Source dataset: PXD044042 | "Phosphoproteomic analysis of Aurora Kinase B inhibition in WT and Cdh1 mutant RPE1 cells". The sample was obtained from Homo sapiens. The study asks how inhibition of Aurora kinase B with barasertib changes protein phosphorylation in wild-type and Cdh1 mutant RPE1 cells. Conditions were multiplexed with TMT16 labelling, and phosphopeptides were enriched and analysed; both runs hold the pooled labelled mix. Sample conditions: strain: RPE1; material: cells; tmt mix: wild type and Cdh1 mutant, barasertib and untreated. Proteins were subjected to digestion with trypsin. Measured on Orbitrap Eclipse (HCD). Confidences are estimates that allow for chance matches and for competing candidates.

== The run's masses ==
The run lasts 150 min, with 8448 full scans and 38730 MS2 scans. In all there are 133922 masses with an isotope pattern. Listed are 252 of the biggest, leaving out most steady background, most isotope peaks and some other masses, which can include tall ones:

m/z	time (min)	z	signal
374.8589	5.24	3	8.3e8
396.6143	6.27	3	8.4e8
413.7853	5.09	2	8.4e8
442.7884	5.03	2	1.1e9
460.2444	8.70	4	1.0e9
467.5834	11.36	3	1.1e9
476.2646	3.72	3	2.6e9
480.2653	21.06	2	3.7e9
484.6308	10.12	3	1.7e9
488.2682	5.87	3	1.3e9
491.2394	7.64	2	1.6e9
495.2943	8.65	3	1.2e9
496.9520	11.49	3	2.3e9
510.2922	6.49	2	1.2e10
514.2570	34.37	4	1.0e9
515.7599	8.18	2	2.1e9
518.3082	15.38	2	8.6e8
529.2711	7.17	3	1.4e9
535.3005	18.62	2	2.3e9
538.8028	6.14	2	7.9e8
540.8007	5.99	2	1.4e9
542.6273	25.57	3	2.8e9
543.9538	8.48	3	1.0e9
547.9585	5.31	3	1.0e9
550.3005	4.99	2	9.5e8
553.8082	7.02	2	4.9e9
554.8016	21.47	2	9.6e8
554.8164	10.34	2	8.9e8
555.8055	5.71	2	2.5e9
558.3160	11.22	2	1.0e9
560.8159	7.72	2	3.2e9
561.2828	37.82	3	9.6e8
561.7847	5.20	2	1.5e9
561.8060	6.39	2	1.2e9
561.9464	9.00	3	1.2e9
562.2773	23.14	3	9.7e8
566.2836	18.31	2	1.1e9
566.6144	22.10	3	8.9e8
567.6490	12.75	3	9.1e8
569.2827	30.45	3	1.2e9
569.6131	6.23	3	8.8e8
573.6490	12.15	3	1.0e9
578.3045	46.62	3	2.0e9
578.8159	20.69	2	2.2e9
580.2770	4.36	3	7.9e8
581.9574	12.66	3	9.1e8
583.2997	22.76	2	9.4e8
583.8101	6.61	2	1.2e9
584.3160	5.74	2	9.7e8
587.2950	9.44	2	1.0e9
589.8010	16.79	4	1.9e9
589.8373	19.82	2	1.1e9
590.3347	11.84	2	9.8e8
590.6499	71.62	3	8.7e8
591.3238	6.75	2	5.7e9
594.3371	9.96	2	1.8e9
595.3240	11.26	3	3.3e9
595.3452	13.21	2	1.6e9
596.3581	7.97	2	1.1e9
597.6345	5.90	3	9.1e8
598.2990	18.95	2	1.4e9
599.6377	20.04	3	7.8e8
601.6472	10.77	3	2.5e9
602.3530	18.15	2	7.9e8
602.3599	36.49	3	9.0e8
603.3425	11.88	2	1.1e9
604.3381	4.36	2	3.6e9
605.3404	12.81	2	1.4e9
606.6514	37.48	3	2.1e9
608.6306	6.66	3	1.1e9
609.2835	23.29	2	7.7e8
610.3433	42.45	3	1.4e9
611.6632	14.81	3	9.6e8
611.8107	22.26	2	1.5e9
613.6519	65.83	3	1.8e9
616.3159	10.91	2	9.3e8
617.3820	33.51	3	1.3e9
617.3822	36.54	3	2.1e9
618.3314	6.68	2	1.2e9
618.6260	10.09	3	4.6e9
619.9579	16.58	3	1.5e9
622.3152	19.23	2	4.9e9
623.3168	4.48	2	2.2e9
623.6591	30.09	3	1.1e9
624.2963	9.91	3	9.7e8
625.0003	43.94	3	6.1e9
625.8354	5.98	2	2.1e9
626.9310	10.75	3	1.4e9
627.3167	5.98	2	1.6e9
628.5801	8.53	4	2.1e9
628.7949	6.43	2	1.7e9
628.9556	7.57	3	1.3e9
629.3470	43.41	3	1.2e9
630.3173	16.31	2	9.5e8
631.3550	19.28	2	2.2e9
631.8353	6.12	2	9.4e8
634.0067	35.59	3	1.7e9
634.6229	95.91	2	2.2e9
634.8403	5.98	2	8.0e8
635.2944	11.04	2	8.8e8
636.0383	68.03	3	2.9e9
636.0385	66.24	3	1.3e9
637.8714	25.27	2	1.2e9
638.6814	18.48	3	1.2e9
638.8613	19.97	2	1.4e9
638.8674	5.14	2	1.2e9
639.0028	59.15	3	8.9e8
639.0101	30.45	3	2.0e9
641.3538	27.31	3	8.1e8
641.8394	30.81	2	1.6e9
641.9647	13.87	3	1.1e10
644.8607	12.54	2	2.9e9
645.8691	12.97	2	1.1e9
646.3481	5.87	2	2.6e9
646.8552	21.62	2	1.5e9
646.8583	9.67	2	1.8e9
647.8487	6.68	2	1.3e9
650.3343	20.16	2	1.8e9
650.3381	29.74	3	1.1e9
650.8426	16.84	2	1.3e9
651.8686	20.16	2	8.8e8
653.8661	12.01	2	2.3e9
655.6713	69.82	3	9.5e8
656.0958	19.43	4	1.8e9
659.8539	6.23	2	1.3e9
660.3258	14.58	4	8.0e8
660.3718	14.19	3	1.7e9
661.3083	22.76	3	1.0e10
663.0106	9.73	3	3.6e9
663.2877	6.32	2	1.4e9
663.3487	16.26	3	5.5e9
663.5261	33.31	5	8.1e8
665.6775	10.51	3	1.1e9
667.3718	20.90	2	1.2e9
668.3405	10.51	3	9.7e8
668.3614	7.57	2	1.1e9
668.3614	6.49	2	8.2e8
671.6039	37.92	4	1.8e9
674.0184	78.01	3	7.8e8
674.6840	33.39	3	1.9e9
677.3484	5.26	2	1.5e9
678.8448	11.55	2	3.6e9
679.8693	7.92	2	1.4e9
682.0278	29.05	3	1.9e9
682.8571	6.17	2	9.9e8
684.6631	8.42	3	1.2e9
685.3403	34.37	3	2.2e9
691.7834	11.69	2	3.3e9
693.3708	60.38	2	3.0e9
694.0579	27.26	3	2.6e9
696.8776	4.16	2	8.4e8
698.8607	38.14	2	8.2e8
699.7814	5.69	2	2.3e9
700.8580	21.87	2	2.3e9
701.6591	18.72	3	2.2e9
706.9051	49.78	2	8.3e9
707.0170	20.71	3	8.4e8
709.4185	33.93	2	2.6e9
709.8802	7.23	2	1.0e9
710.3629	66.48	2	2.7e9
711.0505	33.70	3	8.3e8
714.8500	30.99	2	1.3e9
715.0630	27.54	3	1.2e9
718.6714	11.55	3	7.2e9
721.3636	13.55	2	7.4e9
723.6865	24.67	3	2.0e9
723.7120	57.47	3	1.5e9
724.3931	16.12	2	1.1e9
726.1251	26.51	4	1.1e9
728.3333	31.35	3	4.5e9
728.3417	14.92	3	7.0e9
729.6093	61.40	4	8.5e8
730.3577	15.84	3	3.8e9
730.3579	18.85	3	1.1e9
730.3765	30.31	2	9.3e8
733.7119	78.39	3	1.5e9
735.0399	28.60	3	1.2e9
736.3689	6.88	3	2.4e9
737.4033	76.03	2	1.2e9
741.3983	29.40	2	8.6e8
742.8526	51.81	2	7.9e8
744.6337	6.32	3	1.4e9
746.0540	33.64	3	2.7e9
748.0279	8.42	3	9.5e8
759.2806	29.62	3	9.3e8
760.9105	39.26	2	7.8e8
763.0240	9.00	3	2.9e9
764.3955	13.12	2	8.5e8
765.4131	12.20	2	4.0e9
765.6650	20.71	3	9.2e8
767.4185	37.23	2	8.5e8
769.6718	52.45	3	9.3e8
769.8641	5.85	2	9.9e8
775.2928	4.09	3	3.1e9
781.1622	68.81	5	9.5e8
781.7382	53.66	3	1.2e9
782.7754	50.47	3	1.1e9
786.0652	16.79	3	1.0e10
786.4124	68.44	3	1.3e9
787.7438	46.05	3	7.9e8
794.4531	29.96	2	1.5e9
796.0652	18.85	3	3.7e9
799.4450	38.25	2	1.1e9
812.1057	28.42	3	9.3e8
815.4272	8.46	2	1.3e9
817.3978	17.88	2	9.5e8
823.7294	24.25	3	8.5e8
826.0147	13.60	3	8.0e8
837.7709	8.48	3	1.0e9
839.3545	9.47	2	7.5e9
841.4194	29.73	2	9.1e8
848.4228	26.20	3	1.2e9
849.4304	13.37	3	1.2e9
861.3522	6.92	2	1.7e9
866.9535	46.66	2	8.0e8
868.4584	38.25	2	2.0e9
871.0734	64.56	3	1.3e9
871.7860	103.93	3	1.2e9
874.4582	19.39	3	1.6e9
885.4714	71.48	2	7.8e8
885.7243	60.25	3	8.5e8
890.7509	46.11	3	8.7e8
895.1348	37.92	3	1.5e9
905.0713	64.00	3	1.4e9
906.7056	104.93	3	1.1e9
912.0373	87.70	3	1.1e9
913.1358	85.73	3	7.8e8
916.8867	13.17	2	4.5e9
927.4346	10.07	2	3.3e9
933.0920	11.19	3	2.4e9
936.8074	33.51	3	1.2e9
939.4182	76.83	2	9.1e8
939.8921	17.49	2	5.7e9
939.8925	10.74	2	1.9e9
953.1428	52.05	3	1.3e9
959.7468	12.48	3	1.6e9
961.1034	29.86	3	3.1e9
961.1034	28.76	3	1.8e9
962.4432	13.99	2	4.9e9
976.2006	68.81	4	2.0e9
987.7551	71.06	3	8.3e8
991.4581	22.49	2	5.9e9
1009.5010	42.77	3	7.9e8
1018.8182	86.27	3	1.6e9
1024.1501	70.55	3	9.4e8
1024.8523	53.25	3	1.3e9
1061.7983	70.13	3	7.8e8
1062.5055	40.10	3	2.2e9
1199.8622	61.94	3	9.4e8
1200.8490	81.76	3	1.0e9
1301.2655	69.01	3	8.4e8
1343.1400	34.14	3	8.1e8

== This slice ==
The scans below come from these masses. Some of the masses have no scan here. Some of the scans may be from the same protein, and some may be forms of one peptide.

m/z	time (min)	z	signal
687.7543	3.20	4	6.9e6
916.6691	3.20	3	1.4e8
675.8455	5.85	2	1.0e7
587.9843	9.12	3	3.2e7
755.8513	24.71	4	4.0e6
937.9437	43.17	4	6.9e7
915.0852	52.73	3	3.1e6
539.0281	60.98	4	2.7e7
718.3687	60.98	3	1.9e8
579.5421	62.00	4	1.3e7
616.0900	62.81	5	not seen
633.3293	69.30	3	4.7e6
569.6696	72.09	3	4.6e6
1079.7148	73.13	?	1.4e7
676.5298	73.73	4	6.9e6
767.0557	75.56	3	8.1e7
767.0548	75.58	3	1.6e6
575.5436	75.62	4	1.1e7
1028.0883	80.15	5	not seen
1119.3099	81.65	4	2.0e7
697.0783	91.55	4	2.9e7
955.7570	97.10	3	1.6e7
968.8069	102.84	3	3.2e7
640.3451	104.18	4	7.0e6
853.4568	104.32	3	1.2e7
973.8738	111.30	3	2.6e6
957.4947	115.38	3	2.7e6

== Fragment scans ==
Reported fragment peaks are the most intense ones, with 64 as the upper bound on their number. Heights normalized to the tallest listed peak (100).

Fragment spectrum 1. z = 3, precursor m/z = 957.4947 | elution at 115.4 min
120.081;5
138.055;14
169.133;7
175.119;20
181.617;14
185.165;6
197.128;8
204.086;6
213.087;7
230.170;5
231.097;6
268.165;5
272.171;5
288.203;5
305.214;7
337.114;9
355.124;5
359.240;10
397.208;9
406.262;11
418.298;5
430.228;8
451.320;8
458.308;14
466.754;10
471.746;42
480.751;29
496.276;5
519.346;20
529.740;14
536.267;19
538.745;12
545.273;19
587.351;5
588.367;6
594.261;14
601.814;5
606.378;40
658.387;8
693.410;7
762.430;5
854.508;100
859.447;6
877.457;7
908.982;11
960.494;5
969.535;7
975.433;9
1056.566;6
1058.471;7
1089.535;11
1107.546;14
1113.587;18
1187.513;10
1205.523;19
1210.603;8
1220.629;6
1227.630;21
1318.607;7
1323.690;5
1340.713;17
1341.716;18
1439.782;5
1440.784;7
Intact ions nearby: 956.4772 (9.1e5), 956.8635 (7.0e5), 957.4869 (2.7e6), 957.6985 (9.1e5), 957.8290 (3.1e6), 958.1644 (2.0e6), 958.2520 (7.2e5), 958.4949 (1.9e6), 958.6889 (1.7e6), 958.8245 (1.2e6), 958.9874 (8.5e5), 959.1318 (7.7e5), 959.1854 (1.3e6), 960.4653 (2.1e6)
Possible identities:
- [TMTpro]-TLSSS[Phospho]DTELLVLNGSDPVAEVAIR	strong, 95%
Protein: C2 domain-containing protein 2 (C2CD2, Q9Y426)
Ions assigned: PV-CO internal (169.133), y1 (175.119), PV internal (197.128), DP internal (213.087), TE internal (231.097), PVA internal (268.165), y2 (288.203), tag ion (305.214), y3 (359.240), PVAE internal (397.208), b1 (406.262), y4 (458.308), PVAEV internal (496.276), b2 (519.346), y5 (587.351), b3-H2O (588.367), b3 (606.378), y6 (658.387), b4 (693.410), b5-H3PO4 (762.430), y8 (854.508), b6-H3PO4 (877.457), y9 (969.535), b6 (975.433), y10 (1056.566), b7-H2O (1058.471), y20++ (1089.535), b8-H3PO4 (1107.546), y11 (1113.587), b8-H2O (1187.513), b8 (1205.523), y12-NH3 (1210.603), b9-H3PO4 (1220.629), y12 (1227.630), b9 (1318.607), y13-NH3 (1323.690), y13 (1340.713), y13 iso1 (1341.716), y14 (1439.782), y14 iso1 (1440.784)

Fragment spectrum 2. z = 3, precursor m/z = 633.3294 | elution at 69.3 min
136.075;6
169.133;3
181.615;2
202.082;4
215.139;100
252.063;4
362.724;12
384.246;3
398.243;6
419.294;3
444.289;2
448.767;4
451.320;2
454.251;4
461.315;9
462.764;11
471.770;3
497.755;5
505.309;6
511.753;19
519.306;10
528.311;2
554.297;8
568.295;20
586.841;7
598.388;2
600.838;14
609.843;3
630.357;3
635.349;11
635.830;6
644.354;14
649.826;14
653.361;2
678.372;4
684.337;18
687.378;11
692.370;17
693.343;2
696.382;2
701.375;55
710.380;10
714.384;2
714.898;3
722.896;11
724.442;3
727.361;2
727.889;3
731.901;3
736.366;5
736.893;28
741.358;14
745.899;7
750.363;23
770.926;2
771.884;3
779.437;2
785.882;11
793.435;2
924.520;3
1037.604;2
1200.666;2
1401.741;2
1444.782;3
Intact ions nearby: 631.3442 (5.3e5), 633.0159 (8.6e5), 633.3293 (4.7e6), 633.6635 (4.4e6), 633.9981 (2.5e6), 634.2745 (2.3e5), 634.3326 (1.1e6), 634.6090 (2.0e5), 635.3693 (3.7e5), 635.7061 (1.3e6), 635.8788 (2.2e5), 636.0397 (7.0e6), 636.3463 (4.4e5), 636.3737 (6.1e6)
Possible identities:
- [TMTpro]-RPPS[Phospho]AELYSNALPV	very strong, 99%
Protein: Platelet-derived growth factor receptor beta (PDGFRB, P09619)
Ions assigned: imm Y (136.075), SN internal (202.082), y2 (215.139), b4-H3PO4++ (362.724), b5-H3PO4++ (398.243), b1 (461.315), b6-H3PO4++ (462.764), b6++ (511.753), b7-H3PO4++ (519.306), b7++ (568.295), b8-H3PO4++ (600.838), b9-H3PO4++ (644.354), b8++ (649.826), b9-H2O++ (684.337), b9++ (693.343), b10-H3PO4++ (701.375), b4-H3PO4 (724.442), b11-H3PO4++ (736.893), b10-H2O++ (741.358), b10++ (750.363), b11++ (785.882), b12-H3PO4++ (793.435), b6-H3PO4 (924.520), b7-H3PO4 (1037.604), b8-H3PO4 (1200.666), b10-H3PO4 (1401.741)

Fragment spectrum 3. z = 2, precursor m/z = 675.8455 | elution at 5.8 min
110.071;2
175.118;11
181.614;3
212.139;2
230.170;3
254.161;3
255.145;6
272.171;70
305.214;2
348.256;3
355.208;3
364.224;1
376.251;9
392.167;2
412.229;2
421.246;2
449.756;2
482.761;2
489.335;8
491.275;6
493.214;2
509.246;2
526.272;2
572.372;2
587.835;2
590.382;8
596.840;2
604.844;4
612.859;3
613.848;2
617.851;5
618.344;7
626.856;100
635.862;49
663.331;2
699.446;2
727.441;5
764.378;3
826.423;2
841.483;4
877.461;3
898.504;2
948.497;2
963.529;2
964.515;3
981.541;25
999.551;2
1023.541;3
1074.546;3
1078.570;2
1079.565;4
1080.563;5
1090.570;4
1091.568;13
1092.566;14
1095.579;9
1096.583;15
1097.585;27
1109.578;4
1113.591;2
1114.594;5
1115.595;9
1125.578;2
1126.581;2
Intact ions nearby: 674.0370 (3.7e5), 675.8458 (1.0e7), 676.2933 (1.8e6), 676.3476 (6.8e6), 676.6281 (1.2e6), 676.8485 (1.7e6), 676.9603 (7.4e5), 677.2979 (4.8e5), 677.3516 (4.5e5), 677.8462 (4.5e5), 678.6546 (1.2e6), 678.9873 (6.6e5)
Possible identities:
- [TMTpro]-ALTHNGT[Phospho]PR	very strong, 99%
Protein: Ras-related GTP-binding protein C (RRAGC, Q9HB90)
Ions assigned: imm H (110.071), y1 (175.118), y2-H2O (254.161), y2-NH3 (255.145), y2 (272.171), tag ion (305.214), a1 (348.256), y3-H3PO4 (355.208), b4++ (364.224), b1 (376.251), y4-H3PO4 (412.229), b5++ (421.246), b6++ (449.756), b2 (489.335), b7-H3PO4++ (491.275), y5-H3PO4 (526.272), b3-H2O (572.372), b3 (590.382), precursor-H3PO4++ (626.856), y6-H3PO4 (663.331), a4 (699.446), b4 (727.441), y7-H3PO4 (764.378), b5 (841.483), y8-H3PO4 (877.461), b6 (898.504), b7-H3PO4 (981.541)

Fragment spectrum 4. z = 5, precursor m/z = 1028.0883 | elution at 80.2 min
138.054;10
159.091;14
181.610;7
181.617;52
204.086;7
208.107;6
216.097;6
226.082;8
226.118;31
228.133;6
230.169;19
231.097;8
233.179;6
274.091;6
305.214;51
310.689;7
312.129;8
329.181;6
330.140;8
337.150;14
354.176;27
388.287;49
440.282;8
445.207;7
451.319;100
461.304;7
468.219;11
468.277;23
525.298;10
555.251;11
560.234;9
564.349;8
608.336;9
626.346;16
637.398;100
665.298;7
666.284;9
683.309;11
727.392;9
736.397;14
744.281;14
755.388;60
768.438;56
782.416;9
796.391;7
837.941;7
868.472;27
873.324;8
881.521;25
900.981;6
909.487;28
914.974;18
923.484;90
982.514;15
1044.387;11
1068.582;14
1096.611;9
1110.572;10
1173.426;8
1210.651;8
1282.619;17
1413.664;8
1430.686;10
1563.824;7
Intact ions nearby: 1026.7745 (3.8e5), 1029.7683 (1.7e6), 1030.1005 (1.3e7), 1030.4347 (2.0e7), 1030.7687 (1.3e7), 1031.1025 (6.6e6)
Possible identities:
- [TMTpro]-YGTELNQGDMK[TMTpro]PPSYDS[Phospho]DEGNETEVQPQQNSQLMWK[TMTpro]	very weak, 30%
- [TMTpro]-YGTELNQGDMK[TMTpro]PPS[Phospho]YDSDEGNETEVQPQQNSQLMWK[TMTpro]	very weak, 30%
- [TMTpro]-YGTELNQGDMK[TMTpro]PPSYDSDEGNET[Phospho]EVQPQQNSQLMWK[TMTpro]	very weak, 15%
- [TMTpro]-YGTELNQGDMK[TMTpro]PPSY[Phospho]DSDEGNETEVQPQQNSQLMWK[TMTpro]	very weak, 10%
Protein: Striatin (STRN, O43815)
Ions assigned under the best match: imm W (159.091), SQ internal (216.097), QP internal (226.118), LN internal (228.133), TE internal (231.097), tag ion (305.214), y2-NH3++ (310.689), QNS-H2O internal (312.129), SQL internal (329.181), QNS internal (330.140), QPQ internal (354.176), a1 (440.282), PPSY internal (445.207), y1 (451.319), PQQN internal (468.219), b1 (468.277), b2 (525.298), PQQNS internal (555.251), PPSYD internal (560.234), MK[TMTpro] internal (564.349), b3-H2O (608.336), b3 (626.346), y2 (637.398), PQQNSQ internal (683.309), a4 (727.392), GDMK[TMTpro] internal (736.397), b4 (755.388), y3 (768.438), y10++ (782.416), b5 (868.472), y4 (881.521), b11-NH3++ (914.974), b11++ (923.484), b6 (982.514), y6 (1096.611), b7 (1110.572), y7 (1210.651), b9 (1282.619), b10 (1413.664), y10 (1563.824)

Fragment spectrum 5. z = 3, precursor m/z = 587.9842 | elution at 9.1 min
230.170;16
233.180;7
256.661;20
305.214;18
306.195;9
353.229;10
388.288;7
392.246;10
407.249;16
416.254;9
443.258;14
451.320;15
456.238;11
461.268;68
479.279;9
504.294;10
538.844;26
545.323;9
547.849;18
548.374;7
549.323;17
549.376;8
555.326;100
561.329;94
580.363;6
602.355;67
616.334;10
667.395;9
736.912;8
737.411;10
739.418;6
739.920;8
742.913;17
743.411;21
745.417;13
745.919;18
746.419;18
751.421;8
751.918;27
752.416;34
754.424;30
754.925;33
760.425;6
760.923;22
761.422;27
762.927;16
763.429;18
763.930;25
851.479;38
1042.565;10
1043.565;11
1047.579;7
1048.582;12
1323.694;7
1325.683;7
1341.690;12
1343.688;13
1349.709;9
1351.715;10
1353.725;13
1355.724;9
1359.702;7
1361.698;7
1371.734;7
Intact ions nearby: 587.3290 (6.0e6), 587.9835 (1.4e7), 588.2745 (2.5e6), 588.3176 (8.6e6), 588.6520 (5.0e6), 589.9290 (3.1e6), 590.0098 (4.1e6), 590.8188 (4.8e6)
Possible identities:
- [TMTpro]-SS[Phospho]PVRPSSEK[TMTpro]	very strong, 99%
Protein: Lysine-specific demethylase 5B (KDM5B, Q9UGL1)
Ions assigned: tag ion (305.214), PVR internal (353.229), b1 (392.246), b5-H3PO4++ (407.249), y1 (451.320), b5++ (456.238), b2-H3PO4 (461.268), y6++ (504.294), precursor-H3PO4+++ (555.326), y2 (580.363), y8++ (602.355), y3 (667.395), y4 (754.424), y5 (851.479)

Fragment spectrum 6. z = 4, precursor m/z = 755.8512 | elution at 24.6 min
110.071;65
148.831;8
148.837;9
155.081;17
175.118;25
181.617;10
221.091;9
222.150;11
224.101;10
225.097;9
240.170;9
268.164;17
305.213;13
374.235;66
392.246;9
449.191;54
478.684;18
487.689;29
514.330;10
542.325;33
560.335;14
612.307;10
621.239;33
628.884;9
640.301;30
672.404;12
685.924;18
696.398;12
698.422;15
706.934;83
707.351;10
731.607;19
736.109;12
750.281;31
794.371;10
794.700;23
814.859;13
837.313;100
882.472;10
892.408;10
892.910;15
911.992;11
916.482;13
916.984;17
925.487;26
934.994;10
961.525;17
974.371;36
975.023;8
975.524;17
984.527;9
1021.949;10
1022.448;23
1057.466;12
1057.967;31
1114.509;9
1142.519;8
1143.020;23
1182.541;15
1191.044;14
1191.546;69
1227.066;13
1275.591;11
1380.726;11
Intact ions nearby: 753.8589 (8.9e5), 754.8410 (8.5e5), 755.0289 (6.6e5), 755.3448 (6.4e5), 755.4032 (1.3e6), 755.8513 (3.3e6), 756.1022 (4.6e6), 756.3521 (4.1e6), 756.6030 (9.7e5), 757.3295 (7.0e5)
Possible identities:
- [TMTpro]-S[Phospho]PAPGLASGDRPPSVSSVHSEGDC[Carbamidomethyl]NR	very strong, 99%
Protein: Nuclear receptor corepressor 2 (NCOR2, Q9Y618)
Ions assigned: imm H (110.071), PG internal (155.081), y1 (175.118), y3++ (225.097), PGL internal (268.164), tag ion (305.213), y3 (449.191), y8-H2O++ (478.684), y8++ (487.689), b3-H3PO4 (542.325), a3 (612.307), y5 (621.239), b3 (640.301), b5-H3PO4 (696.398), y6 (750.281), b5 (794.371), y7 (837.313), y16++ (892.408), y16++ iso1 (892.910), b17-H3PO4++ (925.487), y8 (974.371), b18-H3PO4++ (975.023), b18-H3PO4++ iso1 (975.524), y19++ (1021.949), y19++ iso1 (1022.448), y20++ (1057.466), y22++ (1142.519), y23-NH3++ (1182.541), y23++ (1191.044)

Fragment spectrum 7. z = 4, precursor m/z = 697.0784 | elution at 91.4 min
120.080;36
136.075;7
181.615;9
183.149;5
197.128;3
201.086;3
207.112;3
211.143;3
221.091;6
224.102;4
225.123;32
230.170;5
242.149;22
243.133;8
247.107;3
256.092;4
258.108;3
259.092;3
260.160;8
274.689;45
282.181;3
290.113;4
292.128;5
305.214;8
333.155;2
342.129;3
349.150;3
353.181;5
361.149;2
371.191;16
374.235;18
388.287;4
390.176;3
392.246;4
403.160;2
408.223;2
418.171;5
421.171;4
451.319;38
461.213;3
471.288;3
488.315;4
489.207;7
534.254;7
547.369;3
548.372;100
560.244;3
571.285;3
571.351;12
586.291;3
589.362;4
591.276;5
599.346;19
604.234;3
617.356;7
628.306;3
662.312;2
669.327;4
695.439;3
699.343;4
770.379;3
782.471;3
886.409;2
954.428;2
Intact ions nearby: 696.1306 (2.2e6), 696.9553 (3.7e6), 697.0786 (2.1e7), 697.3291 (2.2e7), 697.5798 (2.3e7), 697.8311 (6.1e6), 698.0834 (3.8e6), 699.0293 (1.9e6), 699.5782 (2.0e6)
Possible identities:
- [Acetyl]-SLQYGAEET[Phospho]PLAGSYGAADSFPK[TMTpro]	weak, 60%
- [Acetyl]-SLQYGAEETPLAGS[Phospho]YGAADSFPK[TMTpro]	very weak, 20%
- [Acetyl]-SLQYGAEETPLAGSY[Phospho]GAADSFPK[TMTpro]	very weak, 5%
Protein: Ras-related GTP-binding protein C (RRAGC, Q9HB90)
Ions assigned under the best match: imm F (120.080), imm Y (136.075), PL-CO internal (183.149), AE internal (201.086), PL internal (211.143), YG internal (221.091), b2-H2O (225.123), LQ internal (242.149), b2 (243.133), GAE internal (258.108), EE internal (259.092), y2++ (274.689), PLA internal (282.181), QY internal (292.128), tag ion (305.214), QYG internal (349.150), b3-H2O (353.181), b3 (371.191), YGAE internal (421.171), y1 (451.319), b4 (534.254), y2 (548.372), b5 (591.276), b6 (662.312), y3 (695.439), y4 (782.471)

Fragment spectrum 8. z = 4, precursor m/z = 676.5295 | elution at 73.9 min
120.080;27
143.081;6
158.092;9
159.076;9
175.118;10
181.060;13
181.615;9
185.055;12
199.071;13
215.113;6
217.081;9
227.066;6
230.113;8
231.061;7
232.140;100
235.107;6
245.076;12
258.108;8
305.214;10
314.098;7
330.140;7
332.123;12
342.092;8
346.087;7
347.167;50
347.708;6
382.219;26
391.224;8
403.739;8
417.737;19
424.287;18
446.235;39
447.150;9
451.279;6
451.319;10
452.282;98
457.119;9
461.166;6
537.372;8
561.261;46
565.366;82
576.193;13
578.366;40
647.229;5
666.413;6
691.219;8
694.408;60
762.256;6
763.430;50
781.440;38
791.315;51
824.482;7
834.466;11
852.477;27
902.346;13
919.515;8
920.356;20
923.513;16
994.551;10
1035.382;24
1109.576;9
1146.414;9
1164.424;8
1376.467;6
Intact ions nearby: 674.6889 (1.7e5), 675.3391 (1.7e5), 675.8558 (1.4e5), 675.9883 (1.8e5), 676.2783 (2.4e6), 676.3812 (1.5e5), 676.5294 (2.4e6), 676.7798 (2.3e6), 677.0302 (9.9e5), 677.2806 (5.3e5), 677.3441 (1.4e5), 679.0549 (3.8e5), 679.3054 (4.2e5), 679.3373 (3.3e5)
Possible identities:
- [TMTpro]-FLESAAADFS[Phospho]DEDEDDDVDGR with an M+1 precursor	very strong, 99%
Protein: Striatin (STRN, O43815)
Ions assigned: imm F (120.080), AA internal (143.081), y1-NH3 (158.092), SA internal (159.076), y1 (175.118), ES-H2O internal (199.071), y2-NH3 (215.113), ES internal (217.081), DE-H2O internal (227.066), SAA internal (230.113), DD internal (231.061), y2 (232.140), DE internal (245.076), AAD internal (258.108), tag ion (305.214), y3-NH3 (330.140), DDD internal (346.087), y3 (347.167), a1 (424.287), y4 (446.235), b1 (452.282), a2 (537.372), y5 (561.261), b2 (565.366), a3 (666.413), b3 (694.408), b4-H2O (763.430), b4 (781.440), y7 (791.315), a5 (824.482), b5-H2O (834.466), b5 (852.477), y8-H2O (902.346), y8 (920.356), b6 (923.513), b7 (994.551), y9 (1035.382), b8 (1109.576), y10-H2O (1146.414), y10 (1164.424)

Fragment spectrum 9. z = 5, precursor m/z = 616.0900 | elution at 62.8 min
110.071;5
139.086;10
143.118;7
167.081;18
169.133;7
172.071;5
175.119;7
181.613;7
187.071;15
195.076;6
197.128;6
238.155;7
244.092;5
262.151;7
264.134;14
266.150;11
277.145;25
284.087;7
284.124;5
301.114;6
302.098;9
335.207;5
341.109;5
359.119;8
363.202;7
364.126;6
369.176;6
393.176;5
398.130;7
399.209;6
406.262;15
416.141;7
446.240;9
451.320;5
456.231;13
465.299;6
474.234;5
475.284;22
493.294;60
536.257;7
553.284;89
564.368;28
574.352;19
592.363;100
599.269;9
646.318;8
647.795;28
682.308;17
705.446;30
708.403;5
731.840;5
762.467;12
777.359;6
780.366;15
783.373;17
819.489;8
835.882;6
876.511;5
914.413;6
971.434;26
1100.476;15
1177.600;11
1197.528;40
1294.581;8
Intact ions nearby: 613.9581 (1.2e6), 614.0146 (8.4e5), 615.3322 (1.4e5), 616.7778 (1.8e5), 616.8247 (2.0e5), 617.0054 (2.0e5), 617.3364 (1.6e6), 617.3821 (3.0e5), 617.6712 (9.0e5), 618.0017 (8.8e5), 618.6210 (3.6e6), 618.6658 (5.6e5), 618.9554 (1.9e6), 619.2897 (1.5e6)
Possible identities:
- [TMTpro]-TSVLGGGEDGIEPVS[Phospho]PPEGMTEPGHSR	very strong, 99%
Protein: Nuclear receptor corepressor 2 (NCOR2, Q9Y618)
Ions assigned: imm H (110.071), PV-CO internal (169.133), GGG internal (172.071), y1 (175.119), GE internal (187.071), PV internal (197.128), GGE internal (244.092), y2 (262.151), y5++ (277.145), GED-H2O internal (284.087), PEG internal (284.124), GGGE internal (301.114), GED internal (302.098), GGED internal (359.119), PVS[Phospho] internal (364.126), y3 (399.209), b1 (406.262), y4 (456.231), a2 (465.299), b2-H2O (475.284), b2 (493.294), y5-NH3 (536.257), y5 (553.284), a3 (564.368), b3-H2O (574.352), b3 (592.363), y11++ (599.269), y12++ (647.795), y13-H3PO4++ (682.308), b4 (705.446), y14-H3PO4++ (731.840), b5 (762.467), y15-H3PO4++ (780.366), y7 (783.373), b6 (819.489), b7 (876.511), y8 (914.413), y9 (971.434), y10 (1100.476), b10 (1177.600), y11 (1197.528), y12 (1294.581)

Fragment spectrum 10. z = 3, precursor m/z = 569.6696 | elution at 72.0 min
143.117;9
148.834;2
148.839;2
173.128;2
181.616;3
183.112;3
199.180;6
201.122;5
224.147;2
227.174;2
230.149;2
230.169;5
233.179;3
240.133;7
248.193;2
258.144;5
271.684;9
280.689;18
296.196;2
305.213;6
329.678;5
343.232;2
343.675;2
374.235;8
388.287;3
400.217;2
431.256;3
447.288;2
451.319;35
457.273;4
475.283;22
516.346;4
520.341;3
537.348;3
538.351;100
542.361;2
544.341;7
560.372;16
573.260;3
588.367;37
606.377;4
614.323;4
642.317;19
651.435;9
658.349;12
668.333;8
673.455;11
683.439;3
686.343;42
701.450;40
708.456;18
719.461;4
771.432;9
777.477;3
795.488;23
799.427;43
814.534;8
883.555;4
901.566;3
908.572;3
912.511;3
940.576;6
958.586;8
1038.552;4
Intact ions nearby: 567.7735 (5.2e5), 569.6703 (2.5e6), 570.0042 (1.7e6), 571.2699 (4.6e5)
Possible identities:
- [TMTpro]-S[Phospho]TIIISGISK[TMTpro]	strong, 90%
- [TMTpro]-ST[Phospho]IIISGISK[TMTpro]	very weak, 5%
Protein: C2 domain-containing protein 2 (C2CD2, Q9Y426)
Ions assigned under the best match: IS-CO internal (173.128), IS-H2O internal (183.112), II-CO internal (199.180), IS internal (201.122), II internal (227.174), ISG-H2O internal (240.133), ISG internal (258.144), tag ion (305.213), y1 (451.319), b2-H3PO4 (475.283), y2-H2O (520.341), y2 (538.351), b2 (573.260), b3-H3PO4 (588.367), y3 (651.435), a3 (658.349), b3-H2O (668.333), b3 (686.343), b4-H3PO4 (701.450), y4 (708.456), a4 (771.432), y5-H2O (777.477), y5 (795.488), b4 (799.427), b5-H3PO4 (814.534), b6-H3PO4 (901.566), y6 (908.572), b5 (912.511), b7-H3PO4 (958.586), b7-H2O (1038.552)

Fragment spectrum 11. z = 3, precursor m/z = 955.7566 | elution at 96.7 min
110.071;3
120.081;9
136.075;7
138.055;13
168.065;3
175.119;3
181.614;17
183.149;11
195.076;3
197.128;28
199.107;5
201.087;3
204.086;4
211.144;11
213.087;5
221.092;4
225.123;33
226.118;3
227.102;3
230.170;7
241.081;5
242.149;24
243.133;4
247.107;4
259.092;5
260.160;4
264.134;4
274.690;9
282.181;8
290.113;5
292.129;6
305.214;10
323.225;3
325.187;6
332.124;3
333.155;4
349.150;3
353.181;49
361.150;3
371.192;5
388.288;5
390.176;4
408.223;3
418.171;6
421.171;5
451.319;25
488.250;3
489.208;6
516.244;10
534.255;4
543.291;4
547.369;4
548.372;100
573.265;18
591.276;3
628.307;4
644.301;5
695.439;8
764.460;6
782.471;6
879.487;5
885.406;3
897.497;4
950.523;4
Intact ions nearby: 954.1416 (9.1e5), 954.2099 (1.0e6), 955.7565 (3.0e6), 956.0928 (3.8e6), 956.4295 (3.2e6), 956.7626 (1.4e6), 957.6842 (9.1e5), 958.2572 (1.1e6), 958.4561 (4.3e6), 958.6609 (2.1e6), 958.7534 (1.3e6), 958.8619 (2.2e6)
Possible identities:
- [Acetyl]-SLQYGAEET[Phospho]PLAGS[Phospho]YGAADSFPK[TMTpro]	weak, 50%
- [Acetyl]-SLQYGAEET[Phospho]PLAGSY[Phospho]GAADSFPK[TMTpro]	very weak, 15%
- [Acetyl]-SLQYGAEET[Phospho]PLAGSYGAADS[Phospho]FPK[TMTpro]	very weak, 10%
- [Acetyl]-SLQYGAEETPLAGS[Phospho]Y[Phospho]GAADSFPK[TMTpro]	very weak, 10%
- anything else	very weak, 15%
Protein: Ras-related GTP-binding protein C (RRAGC, Q9HB90), if the peptide is right
Ions assigned under the best match: imm F (120.081), imm Y (136.075), PL-CO internal (183.149), AE internal (201.087), PL internal (211.144), YG internal (221.092), b2-H2O (225.123), EE-H2O internal (241.081), LQ internal (242.149), b2 (243.133), EE internal (259.092), QY-CO internal (264.134), y2++ (274.690), PLA internal (282.181), QY internal (292.129), tag ion (305.214), QYG internal (349.150), b3-H2O (353.181), b3 (371.192), YGAE internal (421.171), y1 (451.319), b4-H2O (516.244), b4 (534.255), y2 (548.372), b5-H2O (573.265), b5 (591.276), b6-H2O (644.301), y3 (695.439), y4-H2O (764.460), y4 (782.471), y5-H2O (879.487), y5 (897.497), y6-H2O (950.523)

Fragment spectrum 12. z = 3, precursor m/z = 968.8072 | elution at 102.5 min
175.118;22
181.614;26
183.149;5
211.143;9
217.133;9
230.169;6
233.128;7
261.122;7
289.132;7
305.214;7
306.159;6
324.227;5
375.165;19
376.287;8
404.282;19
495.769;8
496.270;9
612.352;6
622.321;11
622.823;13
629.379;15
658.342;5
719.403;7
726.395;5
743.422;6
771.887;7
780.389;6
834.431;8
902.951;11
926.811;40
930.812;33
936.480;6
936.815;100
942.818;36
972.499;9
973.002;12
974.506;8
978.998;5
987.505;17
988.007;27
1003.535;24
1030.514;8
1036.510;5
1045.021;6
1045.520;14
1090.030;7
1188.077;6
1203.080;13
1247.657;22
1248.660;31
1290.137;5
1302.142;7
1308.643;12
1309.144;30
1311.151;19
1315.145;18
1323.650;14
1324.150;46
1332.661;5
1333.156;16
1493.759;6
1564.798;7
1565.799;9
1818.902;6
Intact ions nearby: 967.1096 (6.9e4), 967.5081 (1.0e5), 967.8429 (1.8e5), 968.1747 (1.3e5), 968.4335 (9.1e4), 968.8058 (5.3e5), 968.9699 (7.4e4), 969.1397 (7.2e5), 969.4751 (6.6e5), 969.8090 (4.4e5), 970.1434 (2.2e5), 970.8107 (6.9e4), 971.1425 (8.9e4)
Possible identities:
- [TMTpro]-VWEDRPSS[Phospho]AGSTPFPYNPLIMR	weak, 45%
- [TMTpro]-VWEDRPS[Phospho]SAGSTPFPYNPLIMR	very weak, 30%
- [TMTpro]-VWEDRPSSAGST[Phospho]PFPYNPLIMR	very weak, 15%
- [TMTpro]-VWEDRPSSAGS[Phospho]TPFPYNPLIMR	very weak, 5%
Protein: Nuclear receptor corepressor 2 (NCOR2, Q9Y618)
Ions assigned under the best match: y1 (175.118), y2-NH3 (289.132), tag ion (305.214), y2 (306.159), a1 (376.287), b1 (404.282), b5++ (495.769), b5++ iso1 (496.270), y5-NH3 (612.352), b8-H3PO4++ (622.321), b8-H3PO4++ iso1 (622.823), y5 (629.379), b3 (719.403), y6-NH3 (726.395), y6 (743.422), b12-H3PO4++ (780.389), b4 (834.431), y8 (1003.535), y10 (1247.657), y10 iso1 (1248.660)

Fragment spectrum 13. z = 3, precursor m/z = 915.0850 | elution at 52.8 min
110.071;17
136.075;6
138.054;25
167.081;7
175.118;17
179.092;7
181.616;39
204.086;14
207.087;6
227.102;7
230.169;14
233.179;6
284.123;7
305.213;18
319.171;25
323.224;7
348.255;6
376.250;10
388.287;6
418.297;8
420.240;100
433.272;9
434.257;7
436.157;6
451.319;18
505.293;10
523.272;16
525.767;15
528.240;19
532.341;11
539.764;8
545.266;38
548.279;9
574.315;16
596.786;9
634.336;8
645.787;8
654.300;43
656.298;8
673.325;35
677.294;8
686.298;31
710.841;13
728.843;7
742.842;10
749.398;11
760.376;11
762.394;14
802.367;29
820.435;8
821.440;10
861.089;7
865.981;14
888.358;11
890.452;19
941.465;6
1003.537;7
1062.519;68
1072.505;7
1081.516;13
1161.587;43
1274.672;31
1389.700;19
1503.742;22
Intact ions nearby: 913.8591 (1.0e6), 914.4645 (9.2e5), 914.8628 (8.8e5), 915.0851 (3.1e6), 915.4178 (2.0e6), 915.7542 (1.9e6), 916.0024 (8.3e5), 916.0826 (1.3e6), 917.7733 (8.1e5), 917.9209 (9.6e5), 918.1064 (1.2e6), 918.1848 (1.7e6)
Possible identities:
- [TMTpro]-DPGM[Oxidation]S[Phospho]QSHNDLVFLEQPEGSR	moderate, 80%
- [TMTpro]-DPGM[Oxidation]SQS[Phospho]HNDLVFLEQPEGSR	very weak, 20%
Protein: C2 domain-containing protein 2 (C2CD2, Q9Y426)
Ions assigned under the best match: imm H (110.071), y1 (175.118), PE internal (227.102), PEG internal (284.123), tag ion (305.213), y3 (319.171), b1 (420.240), y5-NH3 (528.240), y5 (545.266), b3 (574.315), y6-NH3 (656.298), y6 (673.325), b10-H3PO4++ (686.298), b11-H3PO4++ (742.842), y7 (802.367), y9 (1062.519), y10 (1161.587), y11 (1274.672), y12 (1389.700), y13 (1503.742)

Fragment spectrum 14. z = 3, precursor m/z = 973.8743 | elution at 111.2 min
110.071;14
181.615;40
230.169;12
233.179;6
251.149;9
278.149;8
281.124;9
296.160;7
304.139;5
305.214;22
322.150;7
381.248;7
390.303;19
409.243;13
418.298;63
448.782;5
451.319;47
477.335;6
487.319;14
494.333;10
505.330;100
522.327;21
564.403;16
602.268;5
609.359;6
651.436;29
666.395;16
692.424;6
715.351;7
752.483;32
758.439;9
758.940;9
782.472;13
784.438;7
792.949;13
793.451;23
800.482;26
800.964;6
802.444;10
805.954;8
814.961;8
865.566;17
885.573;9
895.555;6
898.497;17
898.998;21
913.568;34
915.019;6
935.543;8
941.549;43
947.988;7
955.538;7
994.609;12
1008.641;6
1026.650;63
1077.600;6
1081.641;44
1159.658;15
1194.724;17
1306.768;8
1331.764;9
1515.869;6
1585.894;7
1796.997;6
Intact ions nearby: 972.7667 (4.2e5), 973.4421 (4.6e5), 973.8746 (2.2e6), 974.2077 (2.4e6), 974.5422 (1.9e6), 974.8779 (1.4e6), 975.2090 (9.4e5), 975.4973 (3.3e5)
Possible identities:
- [TMTpro]-LSPPTLLPNS[Phospho]PSHLSELTSLK[TMTpro]	very strong, 99%
Protein: Histone-lysine N-methyltransferase ASH1L (ASH1L, Q9NR48)
Ions assigned: imm H (110.071), HL internal (251.149), PPT-H2O internal (278.149), PPT internal (296.160), PSH-H2O internal (304.139), tag ion (305.214), PSH internal (322.150), a1 (390.303), PPTL internal (409.243), b1 (418.298), y1 (451.319), a2 (477.335), b2-H2O (487.319), b2 (505.330), PPTLL internal (522.327), y2 (564.403), y3 (651.436), y9++ (666.395), y4 (752.483), y11++ (758.439), y11++ iso1 (758.940), b5-H2O (782.472), y12-H3PO4++ (792.949), y12-H3PO4++ iso1 (793.451), b5 (800.482), y5 (865.566), a6 (885.573), b6-H2O (895.555), y14-H3PO4++ (898.497), y14-H3PO4++ iso1 (898.998), b6 (913.568), y6 (994.609), b7-H2O (1008.641), b7 (1026.650), y7 (1081.641), y8 (1194.724), b10-H3PO4 (1306.768), y11 (1515.869)

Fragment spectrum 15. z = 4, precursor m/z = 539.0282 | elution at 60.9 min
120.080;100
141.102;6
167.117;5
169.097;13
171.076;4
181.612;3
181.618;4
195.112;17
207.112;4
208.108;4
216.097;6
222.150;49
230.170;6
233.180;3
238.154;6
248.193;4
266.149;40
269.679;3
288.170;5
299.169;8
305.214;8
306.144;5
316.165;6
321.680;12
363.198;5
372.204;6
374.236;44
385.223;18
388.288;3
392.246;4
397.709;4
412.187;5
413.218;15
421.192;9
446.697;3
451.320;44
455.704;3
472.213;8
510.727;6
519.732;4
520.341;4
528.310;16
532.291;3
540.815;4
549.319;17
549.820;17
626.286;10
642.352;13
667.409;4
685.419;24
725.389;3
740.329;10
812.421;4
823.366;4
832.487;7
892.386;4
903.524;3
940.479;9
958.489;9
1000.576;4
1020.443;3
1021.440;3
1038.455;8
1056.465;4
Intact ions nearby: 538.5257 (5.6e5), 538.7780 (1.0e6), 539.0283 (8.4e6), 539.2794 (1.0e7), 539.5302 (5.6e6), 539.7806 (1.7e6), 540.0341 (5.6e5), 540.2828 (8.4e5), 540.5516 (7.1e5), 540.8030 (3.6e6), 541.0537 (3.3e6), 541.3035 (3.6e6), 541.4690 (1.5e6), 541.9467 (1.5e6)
Possible identities:
- [TMTpro]-S[Phospho]PGNTSQPPAFFSK[TMTpro]	very strong, 99%
Protein: Nuclear receptor corepressor 2 (NCOR2, Q9Y618)
Ions assigned: imm F (120.080), PA-CO internal (141.102), PP-CO internal (167.117), PA internal (169.097), PP internal (195.112), NT internal (216.097), PPA internal (266.149), y2++ (269.679), tag ion (305.214), PAF internal (316.165), PPAF internal (413.218), y1 (451.320), b1 (472.213), y2-H2O (520.341), b3-H3PO4 (528.310), y7++ (549.319), y7++ iso1 (549.820), b3 (626.286), b4-H3PO4 (642.352), y3-H2O (667.409), y3 (685.419), b4 (740.329), b5-H2O (823.366), y4 (832.487), y5 (903.524), b7-H3PO4 (958.489), y6 (1000.576), b7-H2O (1038.455), b7 (1056.465)

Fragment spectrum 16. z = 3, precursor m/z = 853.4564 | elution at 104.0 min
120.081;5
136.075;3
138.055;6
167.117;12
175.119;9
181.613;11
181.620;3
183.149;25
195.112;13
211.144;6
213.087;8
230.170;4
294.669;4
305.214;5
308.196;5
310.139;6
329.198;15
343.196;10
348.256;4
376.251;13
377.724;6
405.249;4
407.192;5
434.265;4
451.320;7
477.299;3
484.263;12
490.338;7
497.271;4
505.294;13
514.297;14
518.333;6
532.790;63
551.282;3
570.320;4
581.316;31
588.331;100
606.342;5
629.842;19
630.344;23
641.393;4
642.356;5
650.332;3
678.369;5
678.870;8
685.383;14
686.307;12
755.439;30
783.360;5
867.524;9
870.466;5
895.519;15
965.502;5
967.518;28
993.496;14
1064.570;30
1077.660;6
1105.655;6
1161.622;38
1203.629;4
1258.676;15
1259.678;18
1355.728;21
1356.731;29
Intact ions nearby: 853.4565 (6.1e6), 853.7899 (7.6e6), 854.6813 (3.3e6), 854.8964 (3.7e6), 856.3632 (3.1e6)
Possible identities:
- [TMTpro]-AET[Phospho]PPLPIPPPPPDIQPLER	very strong, 99%
Protein: Homeobox and leucine zipper protein Homez (HOMEZ, Q8IX15)
Ions assigned: PP-CO internal (167.117), y1 (175.119), PL-CO internal (183.149), PP internal (195.112), PL internal (211.144), PD internal (213.087), tag ion (305.214), PPL internal (308.196), PPD internal (310.139), a1 (348.256), b1 (376.251), PPLP internal (405.249), PPPD internal (407.192), a2 (477.299), y8++ (484.263), y4-NH3 (497.271), b2 (505.294), y4 (514.297), PPLPI internal (518.333), y9++ (532.790), PPDIQ internal (551.282), y10++ (581.316), b3-H3PO4 (588.331), y11++ (629.842), y11++ iso1 (630.344), y5 (642.356), y12++ (678.369), b4-H3PO4 (685.383), b3 (686.307), y6 (755.439), b4 (783.360), y7 (870.466), b6-H3PO4 (895.519), a6 (965.502), y8 (967.518), b6 (993.496), y9 (1064.570), b8-H3PO4 (1105.655), y10 (1161.622), b8 (1203.629), y11 (1258.676), y11 iso1 (1259.678), y12 (1355.728), y12 iso1 (1356.731)

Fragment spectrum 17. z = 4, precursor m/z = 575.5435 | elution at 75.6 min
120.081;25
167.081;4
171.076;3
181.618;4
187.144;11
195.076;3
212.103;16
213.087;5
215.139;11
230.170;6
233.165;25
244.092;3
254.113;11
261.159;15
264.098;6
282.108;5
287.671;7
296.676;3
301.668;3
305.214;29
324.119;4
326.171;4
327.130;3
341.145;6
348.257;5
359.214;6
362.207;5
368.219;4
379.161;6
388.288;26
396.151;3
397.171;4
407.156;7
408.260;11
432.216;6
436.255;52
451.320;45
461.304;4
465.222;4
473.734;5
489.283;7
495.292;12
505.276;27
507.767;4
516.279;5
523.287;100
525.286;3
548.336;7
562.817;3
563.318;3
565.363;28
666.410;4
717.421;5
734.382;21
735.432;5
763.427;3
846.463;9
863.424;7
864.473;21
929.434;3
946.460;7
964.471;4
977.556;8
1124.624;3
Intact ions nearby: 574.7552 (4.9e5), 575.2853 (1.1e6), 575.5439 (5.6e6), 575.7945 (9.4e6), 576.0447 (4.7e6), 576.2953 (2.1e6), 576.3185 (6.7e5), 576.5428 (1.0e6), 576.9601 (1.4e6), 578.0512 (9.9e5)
Possible identities:
- [TMTpro]-MSPNETLFLES[Phospho]TNK[TMTpro]	very strong, 98%
Protein: Ras-related GTP-binding protein C (RRAGC, Q9HB90) (or a close relative)
Ions assigned: imm F (120.081), TL-CO internal (187.144), PN internal (212.103), TL internal (215.139), LF-CO internal (233.165), NE internal (244.092), LF internal (261.159), tag ion (305.214), PNE internal (341.145), TLF internal (362.207), y4-H3PO4++ (368.219), a1 (408.260), b1 (436.255), y1 (451.320), y6-H3PO4++ (489.283), a2 (495.292), b2-H2O (505.276), b2 (523.287), y2-NH3 (548.336), y7-H3PO4++ (562.817), y7-H3PO4++ iso1 (563.318), y2 (565.363), y3 (666.410), b4 (734.382), y4-H3PO4 (735.432), b5 (863.424), y5-H3PO4 (864.473), b6-H2O (946.460), b6 (964.471), y6-H3PO4 (977.556), y7-H3PO4 (1124.624)

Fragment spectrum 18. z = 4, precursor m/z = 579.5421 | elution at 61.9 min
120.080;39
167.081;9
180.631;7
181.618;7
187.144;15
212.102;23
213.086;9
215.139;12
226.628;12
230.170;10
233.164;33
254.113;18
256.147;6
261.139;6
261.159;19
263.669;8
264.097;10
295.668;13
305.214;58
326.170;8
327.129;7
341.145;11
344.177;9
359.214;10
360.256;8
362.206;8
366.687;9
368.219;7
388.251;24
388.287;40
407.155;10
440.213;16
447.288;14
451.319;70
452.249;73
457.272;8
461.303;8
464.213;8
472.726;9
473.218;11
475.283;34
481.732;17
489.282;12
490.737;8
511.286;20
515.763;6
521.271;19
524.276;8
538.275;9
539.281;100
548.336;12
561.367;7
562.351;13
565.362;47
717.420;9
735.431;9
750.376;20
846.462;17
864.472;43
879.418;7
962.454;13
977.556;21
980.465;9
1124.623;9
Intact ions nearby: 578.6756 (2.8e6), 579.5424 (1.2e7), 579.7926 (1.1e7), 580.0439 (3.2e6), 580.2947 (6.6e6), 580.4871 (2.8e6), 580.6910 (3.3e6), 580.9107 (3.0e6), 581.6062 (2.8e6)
Relative to scan 17, this peptide measures about 15.99 Da heavier. The peaks in common include scan 17's y1 and y2. Moved by the same mass: that scan's b1 to 452.249, b2 to 539.281, b4 to 750.376, b5 to 879.418, b6 to 980.465.
Possible identities:
- [TMTpro]-M[Oxidation]SPNETLFLES[Phospho]TNK[TMTpro]	moderate, 75%
- [TMTpro]-M[Oxidation]SPNETLFLEST[Phospho]NK[TMTpro]	very weak, 25%
Protein: Ras-related GTP-binding protein C (RRAGC, Q9HB90) (or a close relative)
Ions assigned under the best match: imm F (120.080), TL-CO internal (187.144), PN internal (212.102), TL internal (215.139), LF-CO internal (233.164), LF internal (261.159), tag ion (305.214), PNE internal (341.145), TLF internal (362.206), y4-H3PO4++ (368.219), y1 (451.319), b1 (452.249), y5-H2O++ (472.726), y5-NH3++ (473.218), b2-CH4SO (475.283), y5++ (481.732), y6-H3PO4++ (489.282), a2 (511.286), b2-H2O (521.271), y6++ (538.275), b2 (539.281), y2-NH3 (548.336), y2 (565.362), y4-H3PO4 (735.431), b4 (750.376), y5-H3PO4 (864.472), b5 (879.418), y5 (962.454), y6-H3PO4 (977.556), b6 (980.465), y7-H3PO4 (1124.623)

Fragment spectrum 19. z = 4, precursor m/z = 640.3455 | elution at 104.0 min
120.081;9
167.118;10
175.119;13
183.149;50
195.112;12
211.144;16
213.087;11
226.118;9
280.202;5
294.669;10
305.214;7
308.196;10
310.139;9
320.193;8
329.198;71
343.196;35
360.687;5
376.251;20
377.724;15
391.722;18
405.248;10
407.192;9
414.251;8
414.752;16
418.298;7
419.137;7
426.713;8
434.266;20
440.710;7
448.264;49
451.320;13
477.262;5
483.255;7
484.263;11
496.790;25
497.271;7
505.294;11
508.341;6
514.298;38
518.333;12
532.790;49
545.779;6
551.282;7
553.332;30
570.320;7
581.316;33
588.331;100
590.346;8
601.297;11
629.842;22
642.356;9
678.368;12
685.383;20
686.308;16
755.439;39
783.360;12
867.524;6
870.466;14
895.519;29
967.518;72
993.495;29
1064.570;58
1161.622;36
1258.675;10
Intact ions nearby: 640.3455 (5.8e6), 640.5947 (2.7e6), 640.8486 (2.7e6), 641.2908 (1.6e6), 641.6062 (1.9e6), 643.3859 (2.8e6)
The same neutral mass as scan 16, at another charge and at about the same time. Recurring here: that scan's y8++, y9, y9++, y10, y10++, y11, y11++ and y12++.
Possible identities:
- [TMTpro]-AET[Phospho]PPLPIPPPPPDIQPLER	very strong, 99%
Protein: Homeobox and leucine zipper protein Homez (HOMEZ, Q8IX15)
Ions assigned: PP-CO internal (167.118), y1 (175.119), PL-CO internal (183.149), PP internal (195.112), PL internal (211.144), PD internal (213.087), QP internal (226.118), tag ion (305.214), PPL internal (308.196), PPD internal (310.139), b1 (376.251), PPLP internal (405.248), PPPD internal (407.192), y8++ (484.263), y4-NH3 (497.271), b2 (505.294), y4 (514.298), PPLPI internal (518.333), y9++ (532.790), PPDIQ internal (551.282), y10++ (581.316), b3-H3PO4 (588.331), PPPPPD internal (601.297), y11++ (629.842), y5 (642.356), y12++ (678.368), b4-H3PO4 (685.383), b3 (686.308), y6 (755.439), b4 (783.360), y7 (870.466), b6-H3PO4 (895.519), y8 (967.518), b6 (993.495), y9 (1064.570), y10 (1161.622), y11 (1258.675)

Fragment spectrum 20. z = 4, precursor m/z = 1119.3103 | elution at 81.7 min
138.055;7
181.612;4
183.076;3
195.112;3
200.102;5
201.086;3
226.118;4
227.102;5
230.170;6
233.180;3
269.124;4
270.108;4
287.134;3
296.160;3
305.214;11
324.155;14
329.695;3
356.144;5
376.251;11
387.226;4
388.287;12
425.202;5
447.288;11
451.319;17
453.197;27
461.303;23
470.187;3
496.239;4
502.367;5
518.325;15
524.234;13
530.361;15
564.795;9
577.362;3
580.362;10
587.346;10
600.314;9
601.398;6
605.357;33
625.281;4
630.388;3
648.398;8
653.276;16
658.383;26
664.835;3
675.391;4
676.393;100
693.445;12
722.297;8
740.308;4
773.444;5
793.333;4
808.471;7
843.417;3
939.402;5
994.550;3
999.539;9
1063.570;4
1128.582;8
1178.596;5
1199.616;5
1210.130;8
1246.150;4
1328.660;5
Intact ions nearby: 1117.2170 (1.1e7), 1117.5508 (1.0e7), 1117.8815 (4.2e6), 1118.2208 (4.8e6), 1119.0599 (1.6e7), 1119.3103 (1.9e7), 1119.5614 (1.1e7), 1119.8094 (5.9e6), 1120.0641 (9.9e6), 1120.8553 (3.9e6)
Possible identities:
- [TMTpro]-AAASAPPEEAESAQASLAPK[TMTpro]PQEDELDS[Phospho]WDLEK[TMTpro] with an M+1 precursor	very strong, 98%
Protein: C2 domain-containing protein 2 (C2CD2, Q9Y426)
Ions assigned: EA-H2O internal (183.076), PP internal (195.112), AQ internal (200.102), EA internal (201.086), PQ internal (226.118), PE internal (227.102), SAQ-H2O internal (269.124), SAQ internal (287.134), tag ion (305.214), PPE internal (324.155), PEE internal (356.144), b1 (376.251), b2 (447.288), y1 (451.319), PPEE internal (453.197), PQED internal (470.187), PK[TMTpro]-CO internal (502.367), b3 (518.325), PPEEA internal (524.234), PK[TMTpro] internal (530.361), a4 (577.362), y2 (580.362), b4-H2O (587.346), APK[TMTpro] internal (601.398), b4 (605.357), a5 (648.398), PPEEAE internal (653.276), b5-H2O (658.383), b5 (676.393), y3 (693.445), b6 (773.444), y4 (808.471), y5 (994.550), b8 (999.539), y6-H3PO4 (1063.570), b9 (1128.582), y7-H3PO4 (1178.596), b10 (1199.616), y15-H3PO4++ (1210.130), b11 (1328.660)

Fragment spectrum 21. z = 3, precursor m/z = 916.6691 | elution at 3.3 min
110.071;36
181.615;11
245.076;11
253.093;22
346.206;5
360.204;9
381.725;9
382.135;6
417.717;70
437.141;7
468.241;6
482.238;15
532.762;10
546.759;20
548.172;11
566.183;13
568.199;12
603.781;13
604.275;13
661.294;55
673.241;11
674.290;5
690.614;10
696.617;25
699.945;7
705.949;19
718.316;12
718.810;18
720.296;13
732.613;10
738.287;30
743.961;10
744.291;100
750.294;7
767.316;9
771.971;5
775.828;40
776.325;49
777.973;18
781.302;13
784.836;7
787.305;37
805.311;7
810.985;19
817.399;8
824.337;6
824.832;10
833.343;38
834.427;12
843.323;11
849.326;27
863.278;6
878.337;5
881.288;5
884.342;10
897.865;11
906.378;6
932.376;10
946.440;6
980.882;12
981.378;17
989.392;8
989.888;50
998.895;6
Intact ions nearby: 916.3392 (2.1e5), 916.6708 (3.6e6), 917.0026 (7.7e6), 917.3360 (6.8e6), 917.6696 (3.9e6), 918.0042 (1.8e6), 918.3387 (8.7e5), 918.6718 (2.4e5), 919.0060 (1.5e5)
Possible identities:
- [TMTpro]-REEDEENDNDNES[Phospho]DHDEADS	very strong, 99%
Protein: Chromatin accessibility complex protein 1 (CHRAC1, Q9NRG0)
Ions assigned: imm H (110.071), b3++ (360.204), HDE internal (382.135), b4++ (417.717), b5++ (482.238), b6++ (546.759), b7++ (603.781), b8++ (661.294), y6 (673.241), b9++ (718.316), b10-NH3++ (767.316), b10++ (775.828), b10++ iso1 (776.325), b4-NH3 (817.399), b11-NH3++ (824.337), b11-NH3++ iso1 (824.832), b4 (834.427), b5-NH3 (946.440), b14-H3PO4++ (989.392)

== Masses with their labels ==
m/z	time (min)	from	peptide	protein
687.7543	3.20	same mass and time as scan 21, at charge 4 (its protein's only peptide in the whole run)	[TMTpro]-REEDEENDNDNES[Phospho]DHDEADS	CHRAC1 (rests on one peptide)
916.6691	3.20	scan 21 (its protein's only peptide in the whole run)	[TMTpro]-REEDEENDNDNES[Phospho]DHDEADS	CHRAC1 (rests on one peptide)
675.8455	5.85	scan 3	[TMTpro]-ALTHNGT[Phospho]PR	RRAGC
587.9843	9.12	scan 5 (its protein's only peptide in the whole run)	[TMTpro]-SS[Phospho]PVRPSSEK[TMTpro]	KDM5B (rests on one peptide)
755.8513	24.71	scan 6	[TMTpro]-S[Phospho]PAPGLASGDRPPSVSSVHSEGDC[Carbamidomethyl]NR	NCOR2
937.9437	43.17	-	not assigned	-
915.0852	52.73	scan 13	[TMTpro]-DPGM[Oxidation]S[Phospho]QSHNDLVFLEQPEGSR (site uncertain)	C2CD2
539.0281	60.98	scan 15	[TMTpro]-S[Phospho]PGNTSQPPAFFSK[TMTpro]	NCOR2
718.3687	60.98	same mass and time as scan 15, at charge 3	[TMTpro]-S[Phospho]PGNTSQPPAFFSK[TMTpro]	NCOR2
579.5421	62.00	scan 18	[TMTpro]-M[Oxidation]SPNETLFLES[Phospho]TNK[TMTpro] (site uncertain)	RRAGC (or a close relative)
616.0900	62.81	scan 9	[TMTpro]-TSVLGGGEDGIEPVS[Phospho]PPEGMTEPGHSR	NCOR2
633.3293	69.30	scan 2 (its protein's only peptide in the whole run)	[TMTpro]-RPPS[Phospho]AELYSNALPV	PDGFRB (rests on one peptide)
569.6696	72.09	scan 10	[TMTpro]-S[Phospho]TIIISGISK[TMTpro] (site uncertain)	C2CD2
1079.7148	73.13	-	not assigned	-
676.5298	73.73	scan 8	[TMTpro]-FLESAAADFS[Phospho]DEDEDDDVDGR with an M+1 precursor	STRN
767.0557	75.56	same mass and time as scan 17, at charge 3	[TMTpro]-MSPNETLFLES[Phospho]TNK[TMTpro]	RRAGC (or a close relative)
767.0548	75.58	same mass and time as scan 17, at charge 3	[TMTpro]-MSPNETLFLES[Phospho]TNK[TMTpro]	RRAGC (or a close relative)
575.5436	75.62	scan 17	[TMTpro]-MSPNETLFLES[Phospho]TNK[TMTpro]	RRAGC (or a close relative)
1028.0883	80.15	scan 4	[TMTpro]-YGTELNQGDMK[TMTpro]PPSYDS[Phospho]DEGNETEVQPQQNSQLMWK[TMTpro] (site uncertain)	STRN
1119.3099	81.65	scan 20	[TMTpro]-AAASAPPEEAESAQASLAPK[TMTpro]PQEDELDS[Phospho]WDLEK[TMTpro] with an M+1 precursor	C2CD2
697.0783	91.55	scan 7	[Acetyl]-SLQYGAEET[Phospho]PLAGSYGAADSFPK[TMTpro] (site uncertain)	RRAGC
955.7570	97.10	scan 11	[Acetyl]-SLQYGAEET[Phospho]PLAGS[Phospho]YGAADSFPK[TMTpro] (only a guess)	RRAGC, if the peptide is right
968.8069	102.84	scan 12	[TMTpro]-VWEDRPSS[Phospho]AGSTPFPYNPLIMR (site uncertain)	NCOR2
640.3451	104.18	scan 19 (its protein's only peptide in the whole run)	[TMTpro]-AET[Phospho]PPLPIPPPPPDIQPLER	HOMEZ (rests on one peptide)
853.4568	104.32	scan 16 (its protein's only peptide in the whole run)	[TMTpro]-AET[Phospho]PPLPIPPPPPDIQPLER	HOMEZ (rests on one peptide)
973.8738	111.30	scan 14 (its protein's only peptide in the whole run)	[TMTpro]-LSPPTLLPNS[Phospho]PSHLSELTSLK[TMTpro]	ASH1L (rests on one peptide)
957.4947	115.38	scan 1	[TMTpro]-TLSSS[Phospho]DTELLVLNGSDPVAEVAIR	C2CD2

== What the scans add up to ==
- Scans 1, 10, 13 and 20: 4 peptides of C2 domain-containing protein 2 (C2CD2, Q9Y426). These scans cover residues 471-494, 511-520, 554-586 and 643-663 of its 696 residues.
- Scans 3, 7, 17 and 18: 3 peptides of Ras-related GTP-binding protein C (RRAGC, Q9HB90). These scans cover residues 2-24, 85-98 and 388-396 of its 399 residues. 1 of the peptides could also come from a close relative. Scan 11 may belong here too.
- Scans 4 and 8: 2 peptides of Striatin (STRN, O43815). These scans cover residues 121-156 and 236-256 of its 780 residues.
- Scans 6, 9, 12 and 15: 4 peptides of Nuclear receptor corepressor 2 (NCOR2, Q9Y618). These scans cover residues 2209-2235, 2258-2271, 2413-2438 and 2446-2467 of its 2514 residues.